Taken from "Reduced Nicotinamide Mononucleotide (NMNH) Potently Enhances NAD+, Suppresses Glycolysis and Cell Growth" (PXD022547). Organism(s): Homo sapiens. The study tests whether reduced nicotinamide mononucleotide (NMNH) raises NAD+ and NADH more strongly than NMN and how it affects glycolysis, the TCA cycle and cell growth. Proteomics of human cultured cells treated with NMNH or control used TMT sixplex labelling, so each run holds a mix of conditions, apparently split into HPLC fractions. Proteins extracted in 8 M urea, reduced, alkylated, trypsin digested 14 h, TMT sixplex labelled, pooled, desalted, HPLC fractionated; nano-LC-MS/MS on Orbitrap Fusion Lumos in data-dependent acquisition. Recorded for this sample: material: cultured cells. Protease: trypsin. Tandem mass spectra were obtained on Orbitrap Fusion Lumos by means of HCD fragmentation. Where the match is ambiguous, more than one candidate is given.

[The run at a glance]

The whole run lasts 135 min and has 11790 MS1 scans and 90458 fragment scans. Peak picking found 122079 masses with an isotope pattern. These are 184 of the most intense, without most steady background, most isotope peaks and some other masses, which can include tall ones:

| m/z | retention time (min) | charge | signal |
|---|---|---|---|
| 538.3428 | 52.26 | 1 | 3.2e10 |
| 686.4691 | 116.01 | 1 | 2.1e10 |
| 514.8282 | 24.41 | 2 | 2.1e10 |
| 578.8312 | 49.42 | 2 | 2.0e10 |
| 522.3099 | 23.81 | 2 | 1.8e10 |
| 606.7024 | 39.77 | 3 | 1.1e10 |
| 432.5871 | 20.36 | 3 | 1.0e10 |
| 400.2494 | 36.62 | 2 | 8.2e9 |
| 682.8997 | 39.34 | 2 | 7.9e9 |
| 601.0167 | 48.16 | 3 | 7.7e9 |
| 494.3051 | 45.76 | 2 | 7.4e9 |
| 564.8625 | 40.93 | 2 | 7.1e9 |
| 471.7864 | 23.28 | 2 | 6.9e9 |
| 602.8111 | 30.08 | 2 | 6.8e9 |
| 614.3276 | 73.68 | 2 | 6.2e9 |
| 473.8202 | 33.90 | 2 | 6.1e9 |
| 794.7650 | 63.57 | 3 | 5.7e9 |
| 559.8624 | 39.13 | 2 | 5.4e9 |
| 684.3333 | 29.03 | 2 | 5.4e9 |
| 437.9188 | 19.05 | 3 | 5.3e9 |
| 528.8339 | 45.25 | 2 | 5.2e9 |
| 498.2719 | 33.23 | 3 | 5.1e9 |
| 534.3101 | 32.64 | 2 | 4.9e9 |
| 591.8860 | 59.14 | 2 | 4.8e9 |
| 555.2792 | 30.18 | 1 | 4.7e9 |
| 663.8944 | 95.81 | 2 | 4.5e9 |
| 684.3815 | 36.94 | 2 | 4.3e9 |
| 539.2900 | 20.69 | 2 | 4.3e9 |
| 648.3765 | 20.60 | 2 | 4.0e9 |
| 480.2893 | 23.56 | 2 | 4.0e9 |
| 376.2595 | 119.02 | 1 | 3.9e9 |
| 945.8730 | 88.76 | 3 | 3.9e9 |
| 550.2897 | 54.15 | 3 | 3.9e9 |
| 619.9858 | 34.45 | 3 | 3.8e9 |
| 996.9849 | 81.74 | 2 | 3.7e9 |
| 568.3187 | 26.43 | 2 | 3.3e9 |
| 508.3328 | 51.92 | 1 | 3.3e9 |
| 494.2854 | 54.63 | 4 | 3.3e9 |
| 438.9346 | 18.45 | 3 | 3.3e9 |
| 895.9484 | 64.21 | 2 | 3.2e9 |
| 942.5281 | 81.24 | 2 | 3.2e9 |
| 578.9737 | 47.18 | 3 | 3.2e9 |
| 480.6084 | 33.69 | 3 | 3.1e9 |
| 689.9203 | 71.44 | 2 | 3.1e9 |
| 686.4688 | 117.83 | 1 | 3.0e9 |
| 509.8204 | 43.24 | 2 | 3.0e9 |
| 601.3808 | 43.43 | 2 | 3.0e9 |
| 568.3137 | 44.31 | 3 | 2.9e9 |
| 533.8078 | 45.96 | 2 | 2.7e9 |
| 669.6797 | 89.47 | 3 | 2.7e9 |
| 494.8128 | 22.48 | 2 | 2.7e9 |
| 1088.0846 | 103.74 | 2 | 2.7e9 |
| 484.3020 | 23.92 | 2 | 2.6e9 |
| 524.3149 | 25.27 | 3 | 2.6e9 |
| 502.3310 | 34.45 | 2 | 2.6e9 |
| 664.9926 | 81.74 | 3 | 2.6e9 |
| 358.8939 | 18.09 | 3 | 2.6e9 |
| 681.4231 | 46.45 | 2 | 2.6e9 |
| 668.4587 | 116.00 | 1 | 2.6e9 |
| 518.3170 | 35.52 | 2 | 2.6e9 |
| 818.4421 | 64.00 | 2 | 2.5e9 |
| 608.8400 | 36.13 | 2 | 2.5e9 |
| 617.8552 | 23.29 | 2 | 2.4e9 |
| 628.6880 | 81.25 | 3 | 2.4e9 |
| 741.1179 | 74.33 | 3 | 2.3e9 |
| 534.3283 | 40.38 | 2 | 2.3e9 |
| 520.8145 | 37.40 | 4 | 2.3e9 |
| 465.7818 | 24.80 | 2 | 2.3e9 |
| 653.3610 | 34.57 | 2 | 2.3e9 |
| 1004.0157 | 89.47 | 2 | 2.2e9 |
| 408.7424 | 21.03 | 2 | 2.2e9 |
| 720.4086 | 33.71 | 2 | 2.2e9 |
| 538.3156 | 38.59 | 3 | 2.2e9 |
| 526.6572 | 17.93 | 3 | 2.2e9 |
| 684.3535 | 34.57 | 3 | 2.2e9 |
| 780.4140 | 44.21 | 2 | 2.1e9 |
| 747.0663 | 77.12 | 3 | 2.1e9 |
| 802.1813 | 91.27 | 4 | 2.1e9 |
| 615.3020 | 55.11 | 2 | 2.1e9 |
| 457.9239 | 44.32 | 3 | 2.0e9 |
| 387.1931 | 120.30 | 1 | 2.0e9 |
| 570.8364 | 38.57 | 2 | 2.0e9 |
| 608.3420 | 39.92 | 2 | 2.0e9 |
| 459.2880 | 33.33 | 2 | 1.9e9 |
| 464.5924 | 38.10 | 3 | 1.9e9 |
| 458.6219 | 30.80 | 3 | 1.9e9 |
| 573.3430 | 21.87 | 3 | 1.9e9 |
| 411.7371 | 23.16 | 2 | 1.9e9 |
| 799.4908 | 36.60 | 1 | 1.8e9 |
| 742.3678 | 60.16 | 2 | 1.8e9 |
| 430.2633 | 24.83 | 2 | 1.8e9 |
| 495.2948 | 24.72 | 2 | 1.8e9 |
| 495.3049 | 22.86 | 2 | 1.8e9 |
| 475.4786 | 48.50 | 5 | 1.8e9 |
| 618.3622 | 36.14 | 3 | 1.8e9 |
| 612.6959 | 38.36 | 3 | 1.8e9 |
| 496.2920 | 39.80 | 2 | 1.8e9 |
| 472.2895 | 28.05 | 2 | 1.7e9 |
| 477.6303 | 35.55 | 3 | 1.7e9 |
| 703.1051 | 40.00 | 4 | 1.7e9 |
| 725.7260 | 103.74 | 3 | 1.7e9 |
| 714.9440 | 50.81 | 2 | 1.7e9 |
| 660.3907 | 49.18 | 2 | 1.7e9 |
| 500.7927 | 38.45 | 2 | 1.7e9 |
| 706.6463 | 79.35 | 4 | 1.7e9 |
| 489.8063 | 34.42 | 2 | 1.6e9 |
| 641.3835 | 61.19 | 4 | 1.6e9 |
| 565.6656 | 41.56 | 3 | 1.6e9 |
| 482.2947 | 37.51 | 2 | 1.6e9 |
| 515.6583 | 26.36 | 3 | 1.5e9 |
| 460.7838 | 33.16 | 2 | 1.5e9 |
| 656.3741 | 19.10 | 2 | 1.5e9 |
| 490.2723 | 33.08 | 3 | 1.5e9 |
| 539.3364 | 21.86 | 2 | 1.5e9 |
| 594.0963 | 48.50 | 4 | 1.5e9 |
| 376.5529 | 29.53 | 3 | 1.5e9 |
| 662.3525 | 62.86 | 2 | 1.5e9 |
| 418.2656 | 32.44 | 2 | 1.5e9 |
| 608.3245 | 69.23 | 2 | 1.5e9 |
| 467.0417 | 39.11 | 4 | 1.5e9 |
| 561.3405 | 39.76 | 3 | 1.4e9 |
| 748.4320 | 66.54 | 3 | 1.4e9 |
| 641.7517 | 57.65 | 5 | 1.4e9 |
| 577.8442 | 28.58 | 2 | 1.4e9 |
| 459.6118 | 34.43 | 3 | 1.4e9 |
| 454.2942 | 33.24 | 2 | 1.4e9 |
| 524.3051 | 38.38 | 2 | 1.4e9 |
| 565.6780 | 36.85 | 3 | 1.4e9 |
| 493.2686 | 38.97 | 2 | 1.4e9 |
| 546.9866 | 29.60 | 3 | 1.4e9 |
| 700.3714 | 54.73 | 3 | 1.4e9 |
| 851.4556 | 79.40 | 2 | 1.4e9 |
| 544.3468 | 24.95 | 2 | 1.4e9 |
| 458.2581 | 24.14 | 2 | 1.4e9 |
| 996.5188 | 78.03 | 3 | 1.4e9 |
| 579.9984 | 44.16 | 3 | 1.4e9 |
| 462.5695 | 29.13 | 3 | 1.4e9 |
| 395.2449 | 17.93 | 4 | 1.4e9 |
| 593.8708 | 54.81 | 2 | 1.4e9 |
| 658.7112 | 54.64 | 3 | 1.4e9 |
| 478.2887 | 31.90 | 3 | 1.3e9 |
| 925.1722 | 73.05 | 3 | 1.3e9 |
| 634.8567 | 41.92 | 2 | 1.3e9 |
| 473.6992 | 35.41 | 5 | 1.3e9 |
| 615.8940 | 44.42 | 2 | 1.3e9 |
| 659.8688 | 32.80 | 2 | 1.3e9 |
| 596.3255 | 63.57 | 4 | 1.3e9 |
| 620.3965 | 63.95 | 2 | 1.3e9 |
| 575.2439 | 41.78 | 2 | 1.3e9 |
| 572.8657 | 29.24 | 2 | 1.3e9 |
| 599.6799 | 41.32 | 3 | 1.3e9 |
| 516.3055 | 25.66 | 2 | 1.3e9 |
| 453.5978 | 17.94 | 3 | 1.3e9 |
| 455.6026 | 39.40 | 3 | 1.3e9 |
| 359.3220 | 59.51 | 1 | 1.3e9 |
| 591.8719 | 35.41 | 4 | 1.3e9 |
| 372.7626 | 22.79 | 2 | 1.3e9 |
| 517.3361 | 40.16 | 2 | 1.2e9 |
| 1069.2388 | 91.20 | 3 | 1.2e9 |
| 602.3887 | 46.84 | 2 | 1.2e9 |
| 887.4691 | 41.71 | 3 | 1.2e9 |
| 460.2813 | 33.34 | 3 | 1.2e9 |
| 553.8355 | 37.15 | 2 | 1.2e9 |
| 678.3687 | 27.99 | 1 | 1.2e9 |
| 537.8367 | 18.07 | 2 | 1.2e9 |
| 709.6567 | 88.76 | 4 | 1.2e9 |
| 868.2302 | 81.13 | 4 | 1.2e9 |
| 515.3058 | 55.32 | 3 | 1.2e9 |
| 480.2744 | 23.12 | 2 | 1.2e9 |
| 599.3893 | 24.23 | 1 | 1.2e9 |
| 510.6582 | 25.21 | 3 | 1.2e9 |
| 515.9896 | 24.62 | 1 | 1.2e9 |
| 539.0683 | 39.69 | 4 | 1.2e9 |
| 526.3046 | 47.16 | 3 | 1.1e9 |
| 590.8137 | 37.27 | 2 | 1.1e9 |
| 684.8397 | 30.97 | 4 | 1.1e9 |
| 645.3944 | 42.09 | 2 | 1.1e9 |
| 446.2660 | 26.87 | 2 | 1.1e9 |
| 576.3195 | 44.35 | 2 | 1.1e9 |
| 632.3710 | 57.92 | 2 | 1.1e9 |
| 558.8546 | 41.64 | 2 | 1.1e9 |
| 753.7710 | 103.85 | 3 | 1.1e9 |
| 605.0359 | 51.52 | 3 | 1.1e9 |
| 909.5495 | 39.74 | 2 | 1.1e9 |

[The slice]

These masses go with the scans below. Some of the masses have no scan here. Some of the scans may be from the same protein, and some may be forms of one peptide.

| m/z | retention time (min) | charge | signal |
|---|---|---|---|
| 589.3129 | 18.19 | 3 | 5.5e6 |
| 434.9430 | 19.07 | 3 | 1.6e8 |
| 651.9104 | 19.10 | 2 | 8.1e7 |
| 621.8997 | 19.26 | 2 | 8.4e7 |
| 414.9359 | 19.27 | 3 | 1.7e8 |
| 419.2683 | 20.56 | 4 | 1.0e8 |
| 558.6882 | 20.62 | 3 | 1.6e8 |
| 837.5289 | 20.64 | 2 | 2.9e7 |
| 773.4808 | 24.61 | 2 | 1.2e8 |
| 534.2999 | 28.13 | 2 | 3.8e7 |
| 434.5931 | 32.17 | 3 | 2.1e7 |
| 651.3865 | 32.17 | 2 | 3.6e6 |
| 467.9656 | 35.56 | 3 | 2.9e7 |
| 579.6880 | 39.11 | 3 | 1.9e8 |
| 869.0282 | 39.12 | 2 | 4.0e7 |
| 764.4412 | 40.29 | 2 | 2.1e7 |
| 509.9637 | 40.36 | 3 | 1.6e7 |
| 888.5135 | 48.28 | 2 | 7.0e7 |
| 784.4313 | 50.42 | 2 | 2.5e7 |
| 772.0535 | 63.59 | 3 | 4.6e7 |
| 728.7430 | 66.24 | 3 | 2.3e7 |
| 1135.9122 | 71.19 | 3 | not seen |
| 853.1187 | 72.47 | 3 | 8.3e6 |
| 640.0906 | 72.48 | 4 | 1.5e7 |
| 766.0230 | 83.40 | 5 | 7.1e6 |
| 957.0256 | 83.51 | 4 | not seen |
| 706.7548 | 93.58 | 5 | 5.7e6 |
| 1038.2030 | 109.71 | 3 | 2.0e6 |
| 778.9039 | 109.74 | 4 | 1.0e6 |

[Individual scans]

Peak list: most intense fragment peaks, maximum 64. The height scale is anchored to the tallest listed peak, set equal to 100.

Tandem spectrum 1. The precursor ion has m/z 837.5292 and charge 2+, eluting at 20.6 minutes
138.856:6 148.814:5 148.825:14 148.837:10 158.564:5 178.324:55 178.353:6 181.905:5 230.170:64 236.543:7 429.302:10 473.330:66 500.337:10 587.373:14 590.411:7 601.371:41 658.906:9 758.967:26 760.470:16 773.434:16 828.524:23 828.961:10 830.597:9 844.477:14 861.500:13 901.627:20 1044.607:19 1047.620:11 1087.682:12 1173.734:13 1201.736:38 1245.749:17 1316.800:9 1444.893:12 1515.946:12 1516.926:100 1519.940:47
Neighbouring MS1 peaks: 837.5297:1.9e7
Peak assignments:
473.330 → y2 +PK[+229.1629]
830.597 → y3 +K[+229.1629]
901.627 → y4 +A
1087.682 → y6 +GE
1245.749 → y8 +AS
1316.800 → y9 +A
658.906 → y9++
429.302 → b2 +[+229.1629]-KA
500.337 → b3 +A
587.373 → b4 +S
773.434 → b6 +GE
844.477 → b7 +A
1201.736 → b8 +K[+229.1629]
601.371 → b8++
1173.734 → a8
828.524 → parent-H2O++
230.170 → tag ion
Candidates, best first:
1) [+229.1629]-KAASGEAK[+229.1629]PK[+229.1629] - 0.80
2) K[+229.1629]AASGEAK[+229.1629]PK[+229.1629] - 0.10
The peaks do not settle the modification site.
Protein: Histone H1.4 (H1-4, P10412) (or a close relative)

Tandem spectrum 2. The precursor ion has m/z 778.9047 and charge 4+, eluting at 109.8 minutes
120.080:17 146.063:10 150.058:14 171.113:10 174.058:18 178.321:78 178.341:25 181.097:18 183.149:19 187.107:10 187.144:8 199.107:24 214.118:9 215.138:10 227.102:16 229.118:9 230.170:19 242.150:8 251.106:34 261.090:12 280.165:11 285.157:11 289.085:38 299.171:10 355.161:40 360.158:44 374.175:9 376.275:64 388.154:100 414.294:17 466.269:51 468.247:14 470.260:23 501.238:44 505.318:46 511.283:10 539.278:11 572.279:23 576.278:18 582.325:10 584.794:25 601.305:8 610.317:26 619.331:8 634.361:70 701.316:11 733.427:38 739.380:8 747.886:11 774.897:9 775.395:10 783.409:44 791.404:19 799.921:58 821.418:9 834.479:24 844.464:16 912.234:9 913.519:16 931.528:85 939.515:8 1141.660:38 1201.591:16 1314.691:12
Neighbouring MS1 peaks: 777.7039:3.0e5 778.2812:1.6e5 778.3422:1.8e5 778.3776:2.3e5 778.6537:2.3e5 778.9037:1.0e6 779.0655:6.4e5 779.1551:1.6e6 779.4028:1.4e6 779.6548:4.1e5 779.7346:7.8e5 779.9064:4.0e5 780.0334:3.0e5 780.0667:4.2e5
Peak assignments:
376.275 → y1 +K[+229.1629]
505.318 → y2 +E
634.361 → y3 +E
733.427 → y4 +V
834.479 → y5 +T
931.528 → y6 +P
466.269 → y6++
1141.660 → y8 +PI
174.058 → b1 +[+42.0106]-M
289.085 → b2 +D
388.154 → b3 +V
501.238 → b4 +L
572.279 → b5 +A
701.316 → b6 +E
913.519 → y6-H2O
146.063 → a1
261.090 → a2
360.158 → a3
171.113 → int TP-CO
181.097 → int TP-H2O
187.144 → int LT-CO
199.107 → int TP
215.138 → int LT
227.102 → int PE
229.118 → int VE
242.150 → int QL
285.157 → int GNL
355.161 → int PEQ
468.247 → int PEQL
610.317 → int PEQLAA
120.080 → imm. F
230.170 → tag ion
Candidates, best first:
1) [+42.0106]-MDVLAEEFGNLTPEQLAAPIPTVEEK[+229.1629] - 0.99
Protein: DNA-directed RNA polymerase III subunit RPC2 (POLR3B, Q9NW08)

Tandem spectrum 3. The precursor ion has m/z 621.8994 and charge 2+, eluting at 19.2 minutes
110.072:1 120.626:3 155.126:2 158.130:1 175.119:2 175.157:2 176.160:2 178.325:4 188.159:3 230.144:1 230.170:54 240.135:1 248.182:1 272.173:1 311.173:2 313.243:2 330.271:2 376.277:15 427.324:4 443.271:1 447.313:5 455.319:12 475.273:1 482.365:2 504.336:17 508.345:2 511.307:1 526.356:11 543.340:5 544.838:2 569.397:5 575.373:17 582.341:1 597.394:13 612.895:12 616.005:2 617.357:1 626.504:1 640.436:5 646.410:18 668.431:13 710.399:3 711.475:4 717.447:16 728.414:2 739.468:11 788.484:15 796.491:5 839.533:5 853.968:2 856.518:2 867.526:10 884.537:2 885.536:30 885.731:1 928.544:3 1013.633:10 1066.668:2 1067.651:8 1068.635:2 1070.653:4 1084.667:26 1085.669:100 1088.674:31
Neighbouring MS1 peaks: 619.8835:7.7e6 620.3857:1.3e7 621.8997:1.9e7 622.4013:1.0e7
Peak assignments:
376.277 → y1 +K[+229.1629]
447.313 → y2 +A
504.336 → y3 +G
575.373 → y4 +A
646.410 → y5 +A
717.447 → y6 +A
788.484 → y7 +A
885.536 → y8 +P
443.271 → y8++
455.319 → b2 +K[+229.1629]P
526.356 → b3 +A
597.394 → b4 +A
668.431 → b5 +A
739.468 → b6 +A
796.491 → b7 +G
867.526 → b8 +A
508.345 → b3-H2O
330.271 → a1
427.324 → a2
569.397 → a4
640.436 → a5
711.475 → a6
839.533 → a8
612.895 → parent-H2O++
240.135 → int PAA
311.173 → int PAAA
230.170 → tag ion
Candidates, best first:
1) K[+229.1629]PAAAAGAK[+229.1629] - 0.98
Protein: Histone H1.4 (H1-4, P10412)

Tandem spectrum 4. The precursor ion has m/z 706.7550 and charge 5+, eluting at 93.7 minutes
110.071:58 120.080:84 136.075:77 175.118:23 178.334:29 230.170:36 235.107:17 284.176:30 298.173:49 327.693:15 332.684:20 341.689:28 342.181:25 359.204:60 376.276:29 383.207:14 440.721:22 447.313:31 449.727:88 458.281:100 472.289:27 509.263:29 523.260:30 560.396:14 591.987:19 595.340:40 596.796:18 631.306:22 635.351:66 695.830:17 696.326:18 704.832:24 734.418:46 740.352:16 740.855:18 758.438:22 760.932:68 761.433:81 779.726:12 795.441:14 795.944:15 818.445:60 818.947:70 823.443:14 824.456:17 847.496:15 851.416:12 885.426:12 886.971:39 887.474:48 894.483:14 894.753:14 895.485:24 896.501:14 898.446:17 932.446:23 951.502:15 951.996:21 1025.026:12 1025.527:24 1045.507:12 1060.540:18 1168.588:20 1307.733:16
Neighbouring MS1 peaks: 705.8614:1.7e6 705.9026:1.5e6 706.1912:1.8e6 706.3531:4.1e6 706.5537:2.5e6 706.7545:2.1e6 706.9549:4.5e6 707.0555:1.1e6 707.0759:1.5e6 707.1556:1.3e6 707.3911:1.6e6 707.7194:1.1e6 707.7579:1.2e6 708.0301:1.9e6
Peak assignments:
175.118 → y1 +R
359.204 → y3 +PS
472.289 → y4 +I
635.351 → y5 +Y
734.418 → y6 +V
847.496 → y7 +L
1307.733 → y11
760.932 → y13++ +GR
818.445 → y14++ +N[+0.9840]
886.971 → y15++ +H
951.502 → y16++ +E
1025.026 → y17++ +F
1060.540 → y18++ +A
1168.588 → y20++ +SE
458.281 → b2 +[+229.1629]-LD
595.340 → b3 +H
298.173 → b3++
341.689 → b4++ +S
898.446 → b6 +TD
449.727 → b6++
1045.507 → b7 +F
523.260 → b7++
596.796 → b8++ +F
704.832 → b10++ +SE
740.352 → b11++ +A
342.181 → y3-NH3
332.684 → b4-H2O++
383.207 → b5-H2O++
440.721 → b6-H2O++
631.306 → b9-H2O++
695.830 → b10-H2O++
235.107 → int FS
110.071 → imm. H
120.080 → imm. F
136.075 → imm. Y
230.170 → tag ion
696.326 → b10-H2O++ 13C
740.855 → b11++ 13C
761.433 → y13++ 13C
818.947 → y14++ 13C
887.474 → y15++ 13C
951.996 → y16++ 13C
1025.527 → y17++ 13C
Candidates, best first:
1) [+229.1629]-LDHSTDFFSEAFEHN[+0.9840]GRPYSLLVYIPSR with an M+2 precursor - 0.90
Protein: 1,4-alpha-glucan-branching enzyme (GBE1, Q04446)

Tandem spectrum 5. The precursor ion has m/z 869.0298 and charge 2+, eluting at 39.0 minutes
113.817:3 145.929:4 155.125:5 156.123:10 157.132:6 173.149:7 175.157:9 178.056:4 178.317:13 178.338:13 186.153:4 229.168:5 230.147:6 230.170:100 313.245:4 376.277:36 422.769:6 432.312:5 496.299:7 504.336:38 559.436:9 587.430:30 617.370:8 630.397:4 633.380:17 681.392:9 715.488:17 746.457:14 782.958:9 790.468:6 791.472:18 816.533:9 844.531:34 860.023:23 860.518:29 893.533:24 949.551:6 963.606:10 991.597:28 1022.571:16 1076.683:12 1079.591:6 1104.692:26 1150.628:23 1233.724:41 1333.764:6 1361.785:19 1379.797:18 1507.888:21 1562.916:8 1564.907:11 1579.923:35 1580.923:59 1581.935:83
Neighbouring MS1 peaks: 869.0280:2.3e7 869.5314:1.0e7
Peak assignments:
376.277 → y1 +K[+229.1629]
504.336 → y2 +Q
633.380 → y3 +E
746.457 → y4 +L
893.533 → y5 +F
1022.571 → y6 +E
1150.628 → y7 +Q
587.430 → b1 +[+229.1629]-K[+229.1629]
715.488 → b2 +Q
844.531 → b3 +E
991.597 → b4 +F
496.299 → b4++
1104.692 → b5 +L
1233.724 → b6 +E
617.370 → b6++
1361.785 → b7 +Q
681.392 → b7++
559.436 → a1
816.533 → a3
963.606 → a4
1076.683 → a5
860.023 → parent-H2O++
860.518 → parent-NH3++
230.170 → tag ion
Candidates, best first:
1) [+229.1629]-K[+229.1629]QEFLEQK[+229.1629] - 0.99
Protein: Charged multivesicular body protein 4a (CHMP4A, Q9BY43)

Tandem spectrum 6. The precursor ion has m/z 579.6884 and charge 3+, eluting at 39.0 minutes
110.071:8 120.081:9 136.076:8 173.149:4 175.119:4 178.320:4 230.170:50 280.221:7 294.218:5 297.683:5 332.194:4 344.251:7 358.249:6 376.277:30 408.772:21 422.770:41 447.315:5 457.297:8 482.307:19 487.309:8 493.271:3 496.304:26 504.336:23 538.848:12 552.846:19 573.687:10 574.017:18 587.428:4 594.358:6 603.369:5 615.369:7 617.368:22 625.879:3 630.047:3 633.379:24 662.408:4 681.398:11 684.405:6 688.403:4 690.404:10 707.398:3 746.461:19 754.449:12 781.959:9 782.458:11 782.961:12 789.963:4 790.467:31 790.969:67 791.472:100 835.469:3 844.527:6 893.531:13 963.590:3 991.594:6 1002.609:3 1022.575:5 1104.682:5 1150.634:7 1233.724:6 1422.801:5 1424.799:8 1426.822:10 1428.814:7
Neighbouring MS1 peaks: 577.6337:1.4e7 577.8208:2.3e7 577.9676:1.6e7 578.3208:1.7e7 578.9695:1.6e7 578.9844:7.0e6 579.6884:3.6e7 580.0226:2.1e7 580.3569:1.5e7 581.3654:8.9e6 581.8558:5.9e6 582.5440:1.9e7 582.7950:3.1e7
The same neutral mass as scan 5, at another charge and at about the same time. The peaks in common include scan 5's b7++, y1, y2, y3, y4, y5, y6 and y7.
Peak assignments:
376.277 → y1 +K[+229.1629]
504.336 → y2 +Q
633.379 → y3 +E
746.461 → y4 +L
893.531 → y5 +F
1022.575 → y6 +E
1150.634 → y7 +Q
587.428 → b1 +[+229.1629]-K[+229.1629]
294.218 → b1++
358.249 → b2++ +Q
844.527 → b3 +E
422.770 → b3++
991.594 → b4 +F
496.304 → b4++
1104.682 → b5 +L
552.846 → b5++
1233.724 → b6 +E
617.368 → b6++
681.398 → b7++ +Q
487.309 → y2-NH3
615.369 → y3-H2O
573.687 → parent-H2O+++
574.017 → parent-NH3+++
120.081 → imm. F
230.170 → tag ion
Candidates, best first:
1) [+229.1629]-K[+229.1629]QEFLEQK[+229.1629] - 0.99
Protein: Charged multivesicular body protein 4a (CHMP4A, Q9BY43)

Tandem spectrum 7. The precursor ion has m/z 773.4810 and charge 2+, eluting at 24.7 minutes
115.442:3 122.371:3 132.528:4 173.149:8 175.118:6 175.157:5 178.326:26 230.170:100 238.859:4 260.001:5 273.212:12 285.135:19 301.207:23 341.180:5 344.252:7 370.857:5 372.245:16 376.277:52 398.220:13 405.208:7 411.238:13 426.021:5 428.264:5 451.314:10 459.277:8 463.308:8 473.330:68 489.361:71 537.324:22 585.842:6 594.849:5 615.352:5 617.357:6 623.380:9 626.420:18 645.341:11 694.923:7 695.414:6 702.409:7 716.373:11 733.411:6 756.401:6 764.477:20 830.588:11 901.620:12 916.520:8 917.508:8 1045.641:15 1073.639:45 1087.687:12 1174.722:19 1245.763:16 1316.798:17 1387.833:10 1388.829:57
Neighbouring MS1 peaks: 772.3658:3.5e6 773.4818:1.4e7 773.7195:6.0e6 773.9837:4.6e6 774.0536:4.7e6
Peak assignments:
376.277 → y1 +K[+229.1629]
473.330 → y2 +P
830.588 → y3 +K[+229.1629]
901.620 → y4 +A
451.314 → y4++
1087.687 → y6 +GE
1174.722 → y7 +S
1245.763 → y8 +A
623.380 → y8++
301.207 → b1 +[+229.1629]-A
372.245 → b2 +A
459.277 → b3 +S
645.341 → b5 +GE
716.373 → b6 +A
1073.639 → b7 +K[+229.1629]
537.324 → b7++
585.842 → b8++ +P
273.212 → a1
344.252 → a2
1045.641 → a7
764.477 → parent-H2O++
230.170 → tag ion
Candidates, best first:
1) [+229.1629]-AASGEAK[+229.1629]PK[+229.1629] - 0.99
Protein: Histone H1.4 (H1-4, P10412) (or a close relative)

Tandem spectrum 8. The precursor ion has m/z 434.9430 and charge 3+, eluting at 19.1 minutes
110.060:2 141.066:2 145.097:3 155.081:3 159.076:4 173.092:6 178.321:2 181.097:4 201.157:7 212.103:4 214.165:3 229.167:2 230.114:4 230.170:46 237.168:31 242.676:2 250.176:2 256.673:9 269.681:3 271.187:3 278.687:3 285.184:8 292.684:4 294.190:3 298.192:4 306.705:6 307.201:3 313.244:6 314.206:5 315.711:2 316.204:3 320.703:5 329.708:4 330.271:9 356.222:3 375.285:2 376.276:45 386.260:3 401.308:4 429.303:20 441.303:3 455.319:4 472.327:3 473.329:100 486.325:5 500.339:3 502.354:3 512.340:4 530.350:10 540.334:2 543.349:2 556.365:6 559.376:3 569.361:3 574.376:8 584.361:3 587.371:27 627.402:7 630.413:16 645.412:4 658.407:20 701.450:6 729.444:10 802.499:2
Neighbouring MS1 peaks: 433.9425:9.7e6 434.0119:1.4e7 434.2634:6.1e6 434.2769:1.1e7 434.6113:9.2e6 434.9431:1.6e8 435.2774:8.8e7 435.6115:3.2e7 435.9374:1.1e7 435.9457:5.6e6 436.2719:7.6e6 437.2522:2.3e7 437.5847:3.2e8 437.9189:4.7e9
Peak assignments:
376.276 → y1 +K[+229.1629]
473.329 → y2 +P
237.168 → y2++
574.376 → y3 +T
645.412 → y4 +A
429.303 → b2 +K[+229.1629]A
530.350 → b3 +T
587.371 → b4 +G
294.190 → b4++
658.407 → b5 +A
329.708 → b5++
729.444 → b6 +A
455.319 → y2-H2O
556.365 → y3-H2O
278.687 → y3-H2O++
627.402 → y4-H2O
314.206 → y4-H2O++
512.340 → b3-H2O
256.673 → b3-H2O++
569.361 → b4-H2O
285.184 → b4-H2O++
320.703 → b5-H2O++
356.222 → b6-H2O++
330.271 → a1
401.308 → a2
502.354 → a3
559.376 → a4
630.413 → a5
701.450 → a6
141.066 → int TG-H2O
145.097 → int AT-CO
155.081 → int AT-H2O
159.076 → int TG
173.092 → int AT
212.103 → int ATG-H2O
230.114 → int ATG
230.170 → tag ion
Candidates, best first:
1) K[+229.1629]ATGAATPK[+229.1629] - 0.90
Protein: Histone H1.4 (H1-4, P10412)

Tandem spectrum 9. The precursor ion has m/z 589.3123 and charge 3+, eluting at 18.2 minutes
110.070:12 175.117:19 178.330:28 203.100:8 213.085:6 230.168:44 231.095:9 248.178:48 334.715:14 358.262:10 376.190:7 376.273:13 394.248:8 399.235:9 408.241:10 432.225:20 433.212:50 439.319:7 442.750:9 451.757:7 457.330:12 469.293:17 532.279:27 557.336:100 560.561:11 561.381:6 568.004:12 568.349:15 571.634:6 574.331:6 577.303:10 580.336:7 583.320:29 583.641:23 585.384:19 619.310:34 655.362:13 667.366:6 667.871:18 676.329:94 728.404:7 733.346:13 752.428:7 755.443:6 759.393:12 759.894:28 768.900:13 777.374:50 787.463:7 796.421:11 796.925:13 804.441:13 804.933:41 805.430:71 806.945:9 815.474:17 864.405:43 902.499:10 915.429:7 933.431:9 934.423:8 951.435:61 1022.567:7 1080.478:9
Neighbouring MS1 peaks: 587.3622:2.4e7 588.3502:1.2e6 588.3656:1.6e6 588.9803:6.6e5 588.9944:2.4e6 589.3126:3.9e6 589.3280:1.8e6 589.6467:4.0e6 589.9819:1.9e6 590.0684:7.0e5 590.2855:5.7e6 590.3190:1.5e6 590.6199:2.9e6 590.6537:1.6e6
Peak assignments:
175.117 → y1 +R
376.190 → y3 +SN
433.212 → y4 +G
532.279 → y5 +V
619.310 → y6 +S
676.329 → y7 +G
777.374 → y8 +T
864.405 → y9 +S
951.435 → y10 +S
1080.478 → y11 +E
358.262 → b1 +[+229.1629]-K
457.330 → b2 +V
585.384 → b3 +Q
815.474 → b5 +TE
408.241 → b5++
902.499 → b6 +S
451.757 → b6++
933.431 → y10-H2O
934.423 → y10-NH3
439.319 → b2-H2O
334.715 → b4-H2O++
399.235 → b5-H2O++
442.750 → b6-H2O++
203.100 → int TE-CO
213.085 → int TE-H2O
231.095 → int TE
230.168 → tag ion
Candidates, best first:
1) [+229.1629]-KVQTESSTGSVGSNR - 0.50
2) K[+229.1629]VQTESSTGSVGSNR - 0.45
The peaks do not settle the modification site.
Protein: Protein pelota homolog (PELO, Q9BRX2)

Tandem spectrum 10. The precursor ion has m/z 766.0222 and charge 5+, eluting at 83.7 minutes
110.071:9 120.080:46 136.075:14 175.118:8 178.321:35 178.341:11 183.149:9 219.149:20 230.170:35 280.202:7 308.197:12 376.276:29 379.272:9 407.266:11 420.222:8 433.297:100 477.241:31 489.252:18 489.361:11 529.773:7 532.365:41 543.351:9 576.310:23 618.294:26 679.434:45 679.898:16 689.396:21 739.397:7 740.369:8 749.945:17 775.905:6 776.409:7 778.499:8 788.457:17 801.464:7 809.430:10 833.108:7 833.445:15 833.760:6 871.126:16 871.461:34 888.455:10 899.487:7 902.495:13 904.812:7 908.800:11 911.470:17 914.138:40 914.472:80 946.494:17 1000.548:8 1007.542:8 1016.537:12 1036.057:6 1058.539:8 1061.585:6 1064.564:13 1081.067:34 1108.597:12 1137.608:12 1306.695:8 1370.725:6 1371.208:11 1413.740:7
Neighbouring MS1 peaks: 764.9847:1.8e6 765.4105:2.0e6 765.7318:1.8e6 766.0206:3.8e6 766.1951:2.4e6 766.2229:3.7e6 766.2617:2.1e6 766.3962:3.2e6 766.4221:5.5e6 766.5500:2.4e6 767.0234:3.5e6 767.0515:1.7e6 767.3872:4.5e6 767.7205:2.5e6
Peak assignments:
376.276 → y1 +K[+229.1629]
433.297 → y2 +G
532.365 → y3 +V
679.434 → y4 +F
778.499 → y5 +V
543.351 → y8++ +PPL
489.252 → b3 +[+229.1629]-GSD
618.294 → b4 +E
911.470 → b7 +PPV
1058.539 → b8 +F
1413.740 → b11 +LEI
775.905 → b12++ +H
1036.057 → b14++ +YK[+229.1629]
1064.564 → b15++ +G
809.430 → b18+++ +SPN
833.108 → b19+++ +A
871.126 → b20+++ +N
914.138 → b21+++ +E
946.494 → b22+++ +P
1016.537 → b24+++ +PL
308.197 → int PPL
407.266 → int PPLV
110.071 → imm. H
120.080 → imm. F
136.075 → imm. Y
230.170 → tag ion
776.409 → b12++ 13C
833.445 → b19+++ 13C
871.461 → b20+++ 13C
914.472 → b21+++ 13C
Candidates, best first:
1) [+229.1629]-GSDEPPVFLEIHYK[+229.1629]GSPNANEPPLVFVGK[+229.1629] with an M+1 precursor - 0.95
Protein: Cytosol aminopeptidase (LAP3, P28838)

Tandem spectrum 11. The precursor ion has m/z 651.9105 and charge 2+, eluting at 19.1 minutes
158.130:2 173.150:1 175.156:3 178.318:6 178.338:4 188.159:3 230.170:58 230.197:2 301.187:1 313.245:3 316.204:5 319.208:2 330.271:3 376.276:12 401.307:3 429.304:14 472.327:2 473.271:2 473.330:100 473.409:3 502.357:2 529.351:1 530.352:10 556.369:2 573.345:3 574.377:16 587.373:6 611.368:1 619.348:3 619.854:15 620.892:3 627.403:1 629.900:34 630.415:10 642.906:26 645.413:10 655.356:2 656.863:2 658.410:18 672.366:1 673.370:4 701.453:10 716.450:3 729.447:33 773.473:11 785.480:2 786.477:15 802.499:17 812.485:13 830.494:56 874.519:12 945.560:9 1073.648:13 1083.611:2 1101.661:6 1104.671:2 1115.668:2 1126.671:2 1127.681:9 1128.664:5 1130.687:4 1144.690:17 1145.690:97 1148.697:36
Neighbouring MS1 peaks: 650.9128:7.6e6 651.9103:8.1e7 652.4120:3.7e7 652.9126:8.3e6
Same neutral mass as scan 8, in a different charge state and at about the same time. Recurring here: that scan's b3, b4, b5, b6, y1, y2, y3 and y4.
Peak assignments:
376.276 → y1 +K[+229.1629]
473.330 → y2 +P
574.377 → y3 +T
645.413 → y4 +A
716.450 → y5 +A
773.473 → y6 +G
874.519 → y7 +T
945.560 → y8 +A
429.304 → b2 +K[+229.1629]A
530.352 → b3 +T
587.373 → b4 +G
658.410 → b5 +A
729.447 → b6 +A
830.494 → b7 +T
556.369 → y3-H2O
627.403 → y4-H2O
812.485 → b7-H2O
330.271 → a1
401.307 → a2
502.357 → a3
630.415 → a5
701.453 → a6
802.499 → a7
642.906 → parent-H2O++
230.170 → tag ion
Candidates, best first:
1) K[+229.1629]ATGAATPK[+229.1629] - 0.90
2) [+229.1629]-KATGAATPK[+229.1629] - 0.05
The peaks do not settle the modification site.
Protein: Histone H1.4 (H1-4, P10412)

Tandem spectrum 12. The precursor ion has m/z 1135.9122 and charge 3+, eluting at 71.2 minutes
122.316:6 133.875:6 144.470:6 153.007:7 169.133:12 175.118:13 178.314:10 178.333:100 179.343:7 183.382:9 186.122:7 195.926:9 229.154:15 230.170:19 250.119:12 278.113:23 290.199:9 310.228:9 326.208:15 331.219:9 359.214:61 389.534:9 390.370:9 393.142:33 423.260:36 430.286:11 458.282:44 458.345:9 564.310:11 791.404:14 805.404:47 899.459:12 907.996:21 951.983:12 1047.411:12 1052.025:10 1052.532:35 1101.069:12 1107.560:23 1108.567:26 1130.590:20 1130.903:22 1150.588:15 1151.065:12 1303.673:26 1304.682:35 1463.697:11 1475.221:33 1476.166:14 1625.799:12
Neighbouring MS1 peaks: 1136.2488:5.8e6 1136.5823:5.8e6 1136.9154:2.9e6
Peak assignments:
175.118 → y1 +R
1107.560 → y9
1303.673 → y11 +PV
359.214 → b1 +[+229.1629]-E
458.282 → b2 +V
899.459 → b7
805.404 → b13++
951.983 → b16++ +PPV
1052.025 → b18++ +AE
1108.567 → b9-H2O
1463.697 → b12-NH3
331.219 → a1
430.286 → a2
230.170 → tag ion
1304.682 → y11 13C
Candidates, best first:
1) [+229.1629]-EVPGSEAARPEQEPPVAEPVPVC[+57.0215]TIFSQR - 0.90
Protein: Trafficking protein particle complex subunit 12 (TRAPPC12, Q8WVT3)

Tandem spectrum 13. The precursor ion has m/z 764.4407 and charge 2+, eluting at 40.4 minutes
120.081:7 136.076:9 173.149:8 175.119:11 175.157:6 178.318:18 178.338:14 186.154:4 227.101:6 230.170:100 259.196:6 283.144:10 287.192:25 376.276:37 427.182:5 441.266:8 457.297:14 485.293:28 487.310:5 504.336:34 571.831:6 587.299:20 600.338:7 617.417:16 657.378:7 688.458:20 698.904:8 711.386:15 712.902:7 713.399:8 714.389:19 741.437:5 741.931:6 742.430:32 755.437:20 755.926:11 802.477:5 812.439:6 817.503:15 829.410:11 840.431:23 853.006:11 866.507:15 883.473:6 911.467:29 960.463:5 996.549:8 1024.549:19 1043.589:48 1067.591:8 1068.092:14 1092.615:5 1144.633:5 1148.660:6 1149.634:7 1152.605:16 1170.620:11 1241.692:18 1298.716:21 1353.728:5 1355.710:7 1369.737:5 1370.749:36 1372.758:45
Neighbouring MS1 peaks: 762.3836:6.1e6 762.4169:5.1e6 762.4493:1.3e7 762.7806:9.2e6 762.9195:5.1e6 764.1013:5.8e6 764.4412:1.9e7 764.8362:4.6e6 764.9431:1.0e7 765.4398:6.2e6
Peak assignments:
376.276 → y1 +K[+229.1629]
504.336 → y2 +Q
617.417 → y3 +I
688.458 → y4 +A
817.503 → y5 +E
1043.589 → y7 +PE
1144.633 → y8 +T
1241.692 → y9 +P
287.192 → b1 +[+229.1629]-G
485.293 → b3 +PT
711.386 → b5 +PE
840.431 → b6 +E
911.467 → b7 +A
1024.549 → b8 +I
1152.605 → b9 +Q
487.310 → y2-NH3
259.196 → a1
457.297 → a3
812.439 → a6
883.473 → a7
996.549 → a8
755.437 → parent-H2O++
755.926 → parent-NH3++
227.101 → int PE
427.182 → int PEEA
230.170 → tag ion
Candidates, best first:
1) [+229.1629]-GPTPEEAIQK[+229.1629] - 0.99
Protein: Charged multivesicular body protein 4a (CHMP4A, Q9BY43)

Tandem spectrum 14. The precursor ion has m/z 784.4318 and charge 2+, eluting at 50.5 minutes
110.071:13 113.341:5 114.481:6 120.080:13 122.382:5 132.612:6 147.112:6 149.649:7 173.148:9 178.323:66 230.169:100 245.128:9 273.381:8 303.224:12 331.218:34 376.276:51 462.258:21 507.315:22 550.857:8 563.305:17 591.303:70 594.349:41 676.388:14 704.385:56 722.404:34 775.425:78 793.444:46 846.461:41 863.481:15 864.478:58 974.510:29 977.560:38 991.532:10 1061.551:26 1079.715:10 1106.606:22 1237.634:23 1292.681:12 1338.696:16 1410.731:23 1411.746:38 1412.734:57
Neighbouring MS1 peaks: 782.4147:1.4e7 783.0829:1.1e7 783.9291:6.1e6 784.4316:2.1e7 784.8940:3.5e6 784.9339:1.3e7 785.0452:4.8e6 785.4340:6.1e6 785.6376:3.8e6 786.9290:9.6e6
Peak assignments:
376.276 → y1 +K[+229.1629]
507.315 → y2 +M
594.349 → y3 +S
722.404 → y4 +Q
793.444 → y5 +A
864.478 → y6 +A
977.560 → y7 +L
1106.606 → y8 +E
1237.634 → y9 +M
331.218 → b1 +[+229.1629]-T
462.258 → b2 +M
591.303 → b3 +E
704.385 → b4 +L
775.425 → b5 +A
846.461 → b6 +A
974.510 → b7 +Q
1061.551 → b8 +S
303.224 → a1
563.305 → a3
676.388 → a4
230.169 → tag ion
Candidates, best first:
1) [+229.1629]-TMELAAQSMK[+229.1629] - 0.99
Protein: Charged multivesicular body protein 4a (CHMP4A, Q9BY43)

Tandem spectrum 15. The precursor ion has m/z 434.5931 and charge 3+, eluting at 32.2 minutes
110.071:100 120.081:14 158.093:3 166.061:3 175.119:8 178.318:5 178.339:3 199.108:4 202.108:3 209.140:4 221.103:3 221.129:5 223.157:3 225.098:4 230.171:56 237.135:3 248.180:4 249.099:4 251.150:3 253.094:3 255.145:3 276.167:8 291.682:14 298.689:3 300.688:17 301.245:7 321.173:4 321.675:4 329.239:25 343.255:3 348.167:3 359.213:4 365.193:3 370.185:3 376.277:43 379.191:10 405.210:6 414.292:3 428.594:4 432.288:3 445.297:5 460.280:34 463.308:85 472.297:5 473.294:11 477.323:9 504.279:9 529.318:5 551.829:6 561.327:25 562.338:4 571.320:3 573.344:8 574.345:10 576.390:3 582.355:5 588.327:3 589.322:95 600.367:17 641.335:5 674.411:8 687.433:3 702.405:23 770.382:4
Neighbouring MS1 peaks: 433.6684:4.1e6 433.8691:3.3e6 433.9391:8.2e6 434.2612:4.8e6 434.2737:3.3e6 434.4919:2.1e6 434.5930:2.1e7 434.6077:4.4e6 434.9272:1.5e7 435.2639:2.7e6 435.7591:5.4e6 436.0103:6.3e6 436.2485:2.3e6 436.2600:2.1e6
Peak assignments:
376.277 → y1 +K[+229.1629]
463.308 → y2 +S
600.367 → y3 +H
300.688 → y3++
329.239 → b1 +[+229.1629]-V
460.280 → b2 +M
589.322 → b3 +E
702.405 → b4 +I
445.297 → y2-H2O
582.355 → y3-H2O
291.682 → y3-H2O++
301.245 → a1
432.288 → a2
561.327 → a3
674.411 → a4
428.594 → parent-H2O+++
223.157 → int IH-CO
225.098 → int HS
251.150 → int IH
110.071 → imm. H
230.171 → tag ion
Candidates, best first:
1) [+229.1629]-VMEIHSK[+229.1629] - 0.99
Protein: Histone deacetylase 4 (HDAC4, P56524)

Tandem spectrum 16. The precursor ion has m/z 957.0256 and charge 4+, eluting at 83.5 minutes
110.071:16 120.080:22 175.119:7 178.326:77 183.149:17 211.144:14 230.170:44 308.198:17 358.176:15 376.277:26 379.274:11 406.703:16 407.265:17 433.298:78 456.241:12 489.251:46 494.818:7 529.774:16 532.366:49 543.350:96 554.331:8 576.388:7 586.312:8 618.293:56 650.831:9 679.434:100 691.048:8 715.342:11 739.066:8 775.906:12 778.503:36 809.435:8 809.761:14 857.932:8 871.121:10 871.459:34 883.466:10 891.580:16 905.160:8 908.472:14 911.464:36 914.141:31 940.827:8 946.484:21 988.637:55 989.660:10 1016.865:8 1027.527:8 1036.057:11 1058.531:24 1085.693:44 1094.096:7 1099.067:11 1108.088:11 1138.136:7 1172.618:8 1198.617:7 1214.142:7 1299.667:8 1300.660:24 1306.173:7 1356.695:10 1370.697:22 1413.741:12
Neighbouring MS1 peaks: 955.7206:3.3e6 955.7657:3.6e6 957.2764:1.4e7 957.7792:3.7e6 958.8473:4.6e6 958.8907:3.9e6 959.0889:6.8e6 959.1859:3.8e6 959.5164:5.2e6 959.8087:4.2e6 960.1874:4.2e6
Peak assignments:
376.277 → y1 +K[+229.1629]
433.298 → y2 +G
532.366 → y3 +V
679.434 → y4 +F
778.503 → y5 +V
891.580 → y6 +L
988.637 → y7 +P
494.818 → y7++
1085.693 → y8 +P
543.350 → y8++
1138.136 → y17++
489.251 → b3 +[+229.1629]-GSD
618.293 → b4 +E
715.342 → b5 +P
911.464 → b7 +PV
1058.531 → b8 +F
1300.660 → b10 +LE
1413.741 → b11 +I
775.906 → b12++ +H
1036.057 → b14++ +YK[+229.1629]
691.048 → b14+++
1108.088 → b16++ +GS
739.066 → b16+++
809.435 → b18+++ +PN
1306.173 → b20++ +AN
871.121 → b20+++
1370.697 → b21++ +E
914.141 → b21+++
946.484 → b22+++ +P
1099.067 → b16-H2O++
883.466 → a7
183.149 → int PL-CO
211.144 → int PL
308.198 → int PPL
407.265 → int PPLV
554.331 → int PPVFL
110.071 → imm. H
120.080 → imm. F
230.170 → tag ion
Candidates, best first:
1) [+229.1629]-GSDEPPVFLEIHYK[+229.1629]GSPNANEPPLVFVGK[+229.1629] - 0.99
Protein: Cytosol aminopeptidase (LAP3, P28838)

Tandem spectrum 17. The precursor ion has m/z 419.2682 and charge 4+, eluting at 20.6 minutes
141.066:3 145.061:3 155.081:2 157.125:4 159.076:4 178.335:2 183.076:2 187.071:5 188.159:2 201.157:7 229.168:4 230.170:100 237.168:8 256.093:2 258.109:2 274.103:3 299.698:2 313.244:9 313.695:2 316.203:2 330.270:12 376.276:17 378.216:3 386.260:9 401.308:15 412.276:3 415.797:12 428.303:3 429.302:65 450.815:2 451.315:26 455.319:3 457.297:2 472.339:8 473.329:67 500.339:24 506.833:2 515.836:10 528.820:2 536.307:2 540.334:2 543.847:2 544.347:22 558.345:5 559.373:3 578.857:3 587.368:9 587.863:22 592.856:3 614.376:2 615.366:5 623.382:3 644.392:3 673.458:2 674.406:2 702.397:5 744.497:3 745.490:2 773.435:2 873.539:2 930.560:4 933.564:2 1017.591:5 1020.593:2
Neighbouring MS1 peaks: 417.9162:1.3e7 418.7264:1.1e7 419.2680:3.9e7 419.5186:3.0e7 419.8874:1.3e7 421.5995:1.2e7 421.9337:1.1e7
Against scan 7, the neutral mass is about 128.10 Da heavier. Recurring here: scan 7's y1, y2, y4++ and y8++. Shifted by that mass: that scan's b1 to 429.302 (b2 here), b2 to 500.339 (b3 here), b3 to 587.368 (b4 here), b5 to 773.435 (b6 here).
Peak assignments:
376.276 → y1 +K[+229.1629]
473.329 → y2 +P
237.168 → y2++
415.797 → y3++ +K[+229.1629]
451.315 → y4++ +A
515.836 → y5++ +E
544.347 → y6++ +G
587.863 → y7++ +S
623.382 → y8++ +A
429.302 → b2 +K[+229.1629]A
500.339 → b3 +A
587.368 → b4 +S
644.392 → b5 +G
773.435 → b6 +E
455.319 → y2-H2O
506.833 → y5-H2O++
578.857 → y7-H2O++
614.376 → y8-H2O++
412.276 → b2-NH3
313.695 → b5-H2O++
378.216 → b6-H2O++
592.856 → b8-NH3++
330.270 → a1
401.308 → a2
472.339 → a3
559.373 → a4
141.066 → int AS-H2O
145.061 → int SG
159.076 → int AS
187.071 → int GE
256.093 → int SGE-H2O
258.109 → int GEA
274.103 → int SGE
540.334 → int EAK[+229.1629]-H2O
558.345 → int EAK[+229.1629]
615.366 → int GEAK[+229.1629]
230.170 → tag ion
Candidates, best first:
1) K[+229.1629]AASGEAK[+229.1629]PK[+229.1629] - 0.98
Protein: Histone H1.4 (H1-4, P10412) (or a close relative)

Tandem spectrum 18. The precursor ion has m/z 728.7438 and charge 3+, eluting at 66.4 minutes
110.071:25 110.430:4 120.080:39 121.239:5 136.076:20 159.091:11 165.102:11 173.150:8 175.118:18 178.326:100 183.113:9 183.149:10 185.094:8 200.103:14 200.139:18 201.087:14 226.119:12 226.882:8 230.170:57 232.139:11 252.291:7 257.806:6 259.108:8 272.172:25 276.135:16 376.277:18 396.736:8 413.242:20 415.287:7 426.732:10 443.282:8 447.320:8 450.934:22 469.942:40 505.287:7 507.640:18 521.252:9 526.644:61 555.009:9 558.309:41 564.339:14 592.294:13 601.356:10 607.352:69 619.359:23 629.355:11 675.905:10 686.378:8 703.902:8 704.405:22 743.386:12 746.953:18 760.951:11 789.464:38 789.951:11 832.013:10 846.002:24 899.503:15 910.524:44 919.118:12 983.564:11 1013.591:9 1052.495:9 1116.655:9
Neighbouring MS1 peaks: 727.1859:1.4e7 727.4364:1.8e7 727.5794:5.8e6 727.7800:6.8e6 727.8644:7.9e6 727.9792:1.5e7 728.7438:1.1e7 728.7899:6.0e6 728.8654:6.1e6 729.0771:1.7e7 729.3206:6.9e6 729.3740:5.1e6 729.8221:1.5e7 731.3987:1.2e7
Peak assignments:
443.282 → b2 +[+229.1629]-NV
558.309 → b3 +N[+0.9840]
629.355 → b4 +A
686.378 → b5 +G
743.386 → b6 +G
619.359 → b8++ +HK[+229.1629]
675.905 → b9++ +L
704.405 → b10++ +G
760.951 → b11++ +L
789.464 → b12++ +G
846.002 → b13++ +L
910.524 → b14++ +E
200.103 → y2-H2O
201.087 → y2-NH3
415.287 → a2
601.356 → a4
413.242 → int LGLE
110.071 → imm. H
120.080 → imm. F
230.170 → tag ion
Candidates, best first:
1) [+229.1629]-NVN[+0.9840]AGGHK[+229.1629]LGLGLEFQA - 0.98
Protein: Non-selective voltage-gated ion channel VDAC1 (VDAC1, P21796)

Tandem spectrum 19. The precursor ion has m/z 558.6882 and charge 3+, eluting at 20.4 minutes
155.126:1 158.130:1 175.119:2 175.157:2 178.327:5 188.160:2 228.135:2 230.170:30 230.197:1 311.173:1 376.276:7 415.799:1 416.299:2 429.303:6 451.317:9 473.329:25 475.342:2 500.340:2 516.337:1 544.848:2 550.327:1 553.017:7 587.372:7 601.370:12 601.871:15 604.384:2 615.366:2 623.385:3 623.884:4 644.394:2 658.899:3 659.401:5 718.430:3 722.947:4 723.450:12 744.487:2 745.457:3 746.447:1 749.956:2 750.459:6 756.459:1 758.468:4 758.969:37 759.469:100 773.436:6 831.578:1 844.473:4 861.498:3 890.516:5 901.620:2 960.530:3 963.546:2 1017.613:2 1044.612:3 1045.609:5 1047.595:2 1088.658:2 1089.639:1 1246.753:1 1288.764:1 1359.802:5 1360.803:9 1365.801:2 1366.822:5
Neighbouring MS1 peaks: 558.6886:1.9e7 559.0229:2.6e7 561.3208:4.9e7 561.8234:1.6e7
The same neutral mass as scan 17, at another charge and at about the same time. Shared peaks include scan 17's b4, b5, b6, y1, y2, y3++, y4++ and y8++.
Peak assignments:
376.276 → y1 +K[+229.1629]
473.329 → y2 +P
415.799 → y3++ +K[+229.1629]
901.620 → y4 +A
451.317 → y4++
623.385 → y8++
658.899 → y9++ +A
429.303 → b2 +K[+229.1629]A
500.340 → b3 +A
587.372 → b4 +S
644.394 → b5 +G
773.436 → b6 +E
844.473 → b7 +A
601.370 → b8++ +K[+229.1629]
553.017 → parent-NH3+++
615.366 → int GEAK[+229.1629]
230.170 → tag ion
601.871 → b8++ 13C
623.884 → y8++ 13C
Candidates, best first:
1) K[+229.1629]AASGEAK[+229.1629]PK[+229.1629] - 0.90
2) [+229.1629]-KAASGEAK[+229.1629]PK[+229.1629] - 0.05
The peaks do not settle the modification site.
Protein: Histone H1.4 (H1-4, P10412) (or a close relative)

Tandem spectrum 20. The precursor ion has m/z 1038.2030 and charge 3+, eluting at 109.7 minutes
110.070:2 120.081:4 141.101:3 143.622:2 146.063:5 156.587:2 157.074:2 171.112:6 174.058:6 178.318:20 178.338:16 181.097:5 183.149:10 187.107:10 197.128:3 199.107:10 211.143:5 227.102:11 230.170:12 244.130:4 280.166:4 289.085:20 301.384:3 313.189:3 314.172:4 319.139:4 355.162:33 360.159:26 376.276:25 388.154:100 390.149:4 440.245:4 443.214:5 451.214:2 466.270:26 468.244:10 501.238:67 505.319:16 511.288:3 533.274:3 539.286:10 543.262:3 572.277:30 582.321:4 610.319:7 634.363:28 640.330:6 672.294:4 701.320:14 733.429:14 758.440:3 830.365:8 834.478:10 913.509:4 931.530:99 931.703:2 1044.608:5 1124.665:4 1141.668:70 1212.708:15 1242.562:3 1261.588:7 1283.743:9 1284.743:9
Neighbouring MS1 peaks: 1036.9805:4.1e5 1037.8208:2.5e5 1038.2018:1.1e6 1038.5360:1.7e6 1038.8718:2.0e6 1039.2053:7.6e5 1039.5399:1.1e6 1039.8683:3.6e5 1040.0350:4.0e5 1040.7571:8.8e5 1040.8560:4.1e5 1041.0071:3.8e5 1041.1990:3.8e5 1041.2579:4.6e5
Same neutral mass as scan 2, at another charge and at about the same time. Recurring here: that scan's y1, y2, y3, y4, y5, y6, y6++ and y8.
Peak assignments:
376.276 → y1 +K[+229.1629]
505.319 → y2 +E
634.363 → y3 +E
733.429 → y4 +V
834.478 → y5 +T
931.530 → y6 +P
466.270 → y6++
1044.608 → y7 +I
1141.668 → y8 +P
1212.708 → y9 +A
1283.743 → y10 +A
174.058 → b1 +[+42.0106]-M
289.085 → b2 +D
388.154 → b3 +V
501.238 → b4 +L
572.277 → b5 +A
701.320 → b6 +E
830.365 → b7 +E
1261.588 → b11
146.063 → a1
360.159 → a3
171.112 → int TP-CO
181.097 → int TP-H2O
183.149 → int PI-CO
199.107 → int TP
211.143 → int PI
227.102 → int PE
313.189 → int QLA
314.172 → int LAE
319.139 → int FGN
355.162 → int PEQ
443.214 → int LAEE
468.244 → int PEQL
539.286 → int PEQLA
610.319 → int PEQLAA
120.081 → imm. F
230.170 → tag ion
1284.743 → y10 13C
Candidates, best first:
1) [+42.0106]-MDVLAEEFGNLTPEQLAAPIPTVEEK[+229.1629] - 0.99
Protein: DNA-directed RNA polymerase III subunit RPC2 (POLR3B, Q9NW08)

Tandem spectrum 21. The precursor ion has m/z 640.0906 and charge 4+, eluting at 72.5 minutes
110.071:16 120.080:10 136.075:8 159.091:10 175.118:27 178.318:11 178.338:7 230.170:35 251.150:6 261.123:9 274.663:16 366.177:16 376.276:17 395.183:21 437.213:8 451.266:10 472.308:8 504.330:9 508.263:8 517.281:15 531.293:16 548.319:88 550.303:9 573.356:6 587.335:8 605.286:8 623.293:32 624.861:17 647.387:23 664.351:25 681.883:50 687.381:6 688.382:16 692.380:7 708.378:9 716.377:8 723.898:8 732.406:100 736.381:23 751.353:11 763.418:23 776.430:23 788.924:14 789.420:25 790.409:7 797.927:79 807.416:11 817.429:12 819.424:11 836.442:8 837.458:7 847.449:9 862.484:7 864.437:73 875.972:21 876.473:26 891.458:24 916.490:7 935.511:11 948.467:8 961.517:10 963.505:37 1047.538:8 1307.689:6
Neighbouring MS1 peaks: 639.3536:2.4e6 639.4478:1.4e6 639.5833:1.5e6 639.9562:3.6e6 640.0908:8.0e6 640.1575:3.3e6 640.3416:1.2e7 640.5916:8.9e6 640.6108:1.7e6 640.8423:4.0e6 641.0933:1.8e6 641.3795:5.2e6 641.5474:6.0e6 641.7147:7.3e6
Peak assignments:
175.118 → y1 +R
451.266 → y3 +YL
548.319 → y4 +P
274.663 → y4++
647.387 → y5 +V
776.430 → y6 +E
891.458 → y7 +D
624.861 → y8++ +K[+229.1629]
681.883 → y9++ +N
732.406 → y10++ +T
797.927 → y11++ +M
875.972 → y13++ +GV
395.183 → b3 +WAH
508.263 → b4 +L
623.293 → b5 +D
736.381 → b6 +I
807.416 → b7 +A
864.437 → b8 +G
963.505 → b9 +V
531.293 → y4-NH3
723.898 → y10-NH3++
788.924 → y11-H2O++
789.420 → y11-NH3++
605.286 → b5-H2O
708.378 → a6
836.442 → a8
935.511 → a9
251.150 → int HL
261.123 → int PY
366.177 → int HLD
437.213 → int AHLD
472.308 → int NK[+229.1629]
573.356 → int TNK[+229.1629]
587.335 → int NK[+229.1629]D
688.382 → int TNK[+229.1629]D
716.377 → int NK[+229.1629]DE
110.071 → imm. H
136.075 → imm. Y
159.091 → imm. W
230.170 → tag ion
876.473 → y13++ 13C
Candidates, best first:
1) WAHLDIAGVMTNK[+229.1629]DEVPYLR - 0.99
Protein: Cytosol aminopeptidase (LAP3, P28838)

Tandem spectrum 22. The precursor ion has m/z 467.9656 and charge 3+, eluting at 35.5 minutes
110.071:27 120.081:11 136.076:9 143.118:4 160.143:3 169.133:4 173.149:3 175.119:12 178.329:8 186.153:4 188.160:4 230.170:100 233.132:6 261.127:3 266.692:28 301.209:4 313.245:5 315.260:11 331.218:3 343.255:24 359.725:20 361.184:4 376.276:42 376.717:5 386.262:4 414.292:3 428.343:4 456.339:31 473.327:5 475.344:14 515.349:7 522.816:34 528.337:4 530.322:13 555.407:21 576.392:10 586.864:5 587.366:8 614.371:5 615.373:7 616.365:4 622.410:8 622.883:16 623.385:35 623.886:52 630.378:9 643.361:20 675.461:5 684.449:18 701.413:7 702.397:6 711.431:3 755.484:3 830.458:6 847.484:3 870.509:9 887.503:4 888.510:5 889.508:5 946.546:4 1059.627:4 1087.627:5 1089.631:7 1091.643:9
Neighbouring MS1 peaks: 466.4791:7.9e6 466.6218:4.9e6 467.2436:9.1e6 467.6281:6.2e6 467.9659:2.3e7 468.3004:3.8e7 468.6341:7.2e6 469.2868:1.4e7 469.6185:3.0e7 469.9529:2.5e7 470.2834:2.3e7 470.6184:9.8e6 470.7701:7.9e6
Peak assignments:
376.276 → y1 +K[+229.1629]
266.692 → y2++ +R
359.725 → y4++ +AD
847.484 → y5 +E
946.546 → y6 +V
1059.627 → y7 +I
530.322 → y7++
343.255 → b1 +[+229.1629]-I
456.339 → b2 +I
555.407 → b3 +V
684.449 → b4 +E
755.484 → b5 +A
870.509 → b6 +D
515.349 → y2-NH3
630.378 → y3-NH3
701.413 → y4-NH3
830.458 → y5-NH3
315.260 → a1
428.343 → a2
230.170 → tag ion
Candidates, best first:
1) [+229.1629]-IIVEADRK[+229.1629] - 0.99
Protein: DNA-directed RNA polymerase III subunit RPC2 (POLR3B, Q9NW08)

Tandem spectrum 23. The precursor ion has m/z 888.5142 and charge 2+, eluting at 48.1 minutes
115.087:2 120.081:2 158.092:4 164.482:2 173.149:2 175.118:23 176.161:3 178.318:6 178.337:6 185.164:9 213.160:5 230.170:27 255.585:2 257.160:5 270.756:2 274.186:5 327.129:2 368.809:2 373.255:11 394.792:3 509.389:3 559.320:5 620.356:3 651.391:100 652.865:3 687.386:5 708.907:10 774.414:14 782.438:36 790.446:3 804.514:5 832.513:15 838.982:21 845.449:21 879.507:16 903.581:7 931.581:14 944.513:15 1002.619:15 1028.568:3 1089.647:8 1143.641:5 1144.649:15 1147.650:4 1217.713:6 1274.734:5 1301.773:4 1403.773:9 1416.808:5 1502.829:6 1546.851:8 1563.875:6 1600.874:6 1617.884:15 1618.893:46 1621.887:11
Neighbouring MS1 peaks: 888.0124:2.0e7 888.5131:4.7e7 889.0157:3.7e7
Peak assignments: no assignments
Candidates, best first: none found

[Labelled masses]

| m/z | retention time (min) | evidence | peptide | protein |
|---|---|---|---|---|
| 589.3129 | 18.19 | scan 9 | [+229.1629]-KVQTESSTGSVGSNR (site uncertain) | PELO |
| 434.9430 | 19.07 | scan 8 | K[+229.1629]ATGAATPK[+229.1629] | H1-4 |
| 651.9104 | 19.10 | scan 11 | K[+229.1629]ATGAATPK[+229.1629] (site uncertain) | H1-4 |
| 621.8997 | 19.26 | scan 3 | K[+229.1629]PAAAAGAK[+229.1629] | H1-4 |
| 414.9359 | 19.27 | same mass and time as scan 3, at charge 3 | K[+229.1629]PAAAAGAK[+229.1629] | H1-4 |
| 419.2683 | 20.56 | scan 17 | K[+229.1629]AASGEAK[+229.1629]PK[+229.1629] | H1-4 (or a close relative) |
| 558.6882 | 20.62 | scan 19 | K[+229.1629]AASGEAK[+229.1629]PK[+229.1629] (site uncertain) | H1-4 (or a close relative) |
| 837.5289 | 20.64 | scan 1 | [+229.1629]-KAASGEAK[+229.1629]PK[+229.1629] (site uncertain) | H1-4 (or a close relative) |
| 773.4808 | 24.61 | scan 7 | [+229.1629]-AASGEAK[+229.1629]PK[+229.1629] | H1-4 (or a close relative) |
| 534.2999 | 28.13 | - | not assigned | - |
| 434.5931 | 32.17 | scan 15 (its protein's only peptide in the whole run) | [+229.1629]-VMEIHSK[+229.1629] | HDAC4 (rests on one peptide) |
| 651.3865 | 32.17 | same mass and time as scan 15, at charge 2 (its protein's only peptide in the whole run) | [+229.1629]-VMEIHSK[+229.1629] | HDAC4 (rests on one peptide) |
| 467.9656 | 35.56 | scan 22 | [+229.1629]-IIVEADRK[+229.1629] | POLR3B |
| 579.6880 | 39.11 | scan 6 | [+229.1629]-K[+229.1629]QEFLEQK[+229.1629] | CHMP4A |
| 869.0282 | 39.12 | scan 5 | [+229.1629]-K[+229.1629]QEFLEQK[+229.1629] | CHMP4A |
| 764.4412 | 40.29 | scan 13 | [+229.1629]-GPTPEEAIQK[+229.1629] | CHMP4A |
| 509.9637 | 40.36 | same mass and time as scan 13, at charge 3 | [+229.1629]-GPTPEEAIQK[+229.1629] | CHMP4A |
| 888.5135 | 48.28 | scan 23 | not assigned | - |
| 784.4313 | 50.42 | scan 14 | [+229.1629]-TMELAAQSMK[+229.1629] | CHMP4A |
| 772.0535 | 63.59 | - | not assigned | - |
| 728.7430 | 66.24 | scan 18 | [+229.1629]-NVN[+0.9840]AGGHK[+229.1629]LGLGLEFQA | VDAC1 |
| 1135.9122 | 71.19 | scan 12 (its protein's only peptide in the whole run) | [+229.1629]-EVPGSEAARPEQEPPVAEPVPVC[+57.0215]TIFSQR | TRAPPC12 (rests on one peptide) |
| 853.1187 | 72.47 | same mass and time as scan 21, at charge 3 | WAHLDIAGVMTNK[+229.1629]DEVPYLR | LAP3 |
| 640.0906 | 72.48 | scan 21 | WAHLDIAGVMTNK[+229.1629]DEVPYLR | LAP3 |
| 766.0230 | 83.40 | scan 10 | [+229.1629]-GSDEPPVFLEIHYK[+229.1629]GSPNANEPPLVFVGK[+229.1629] with an M+1 precursor | LAP3 |
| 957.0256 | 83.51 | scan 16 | [+229.1629]-GSDEPPVFLEIHYK[+229.1629]GSPNANEPPLVFVGK[+229.1629] | LAP3 |
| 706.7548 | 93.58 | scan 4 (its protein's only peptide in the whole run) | [+229.1629]-LDHSTDFFSEAFEHN[+0.9840]GRPYSLLVYIPSR with an M+2 precursor | GBE1 (rests on one peptide) |
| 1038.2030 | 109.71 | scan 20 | [+42.0106]-MDVLAEEFGNLTPEQLAAPIPTVEEK[+229.1629] | POLR3B |
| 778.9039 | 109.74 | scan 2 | [+42.0106]-MDVLAEEFGNLTPEQLAAPIPTVEEK[+229.1629] | POLR3B |

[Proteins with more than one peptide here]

- Scans 1, 3, 7, 8, 11, 17 and 19: 4 peptides of Histone H1.4 (H1-4, P10412). These scans cover residues 110-119, 140-148 and 160-168 of its 219 residues. 2 of the peptides could also come from a close relative.
- Scans 2, 20 and 22: 2 peptides of DNA-directed RNA polymerase III subunit RPC2 (POLR3B, Q9NW08). These scans cover residues 1-26 and 189-196 of its 1133 residues.
- Scans 5, 6, 13 and 14: 3 peptides of Charged multivesicular body protein 4a (CHMP4A, Q9BY43). These scans cover residues 16-25, 36-43 and 105-114 of its 222 residues.
- Scans 10, 16 and 21: 2 peptides of Cytosol aminopeptidase (LAP3, P28838). These scans cover residues 254-282 and 477-496 of its 519 residues.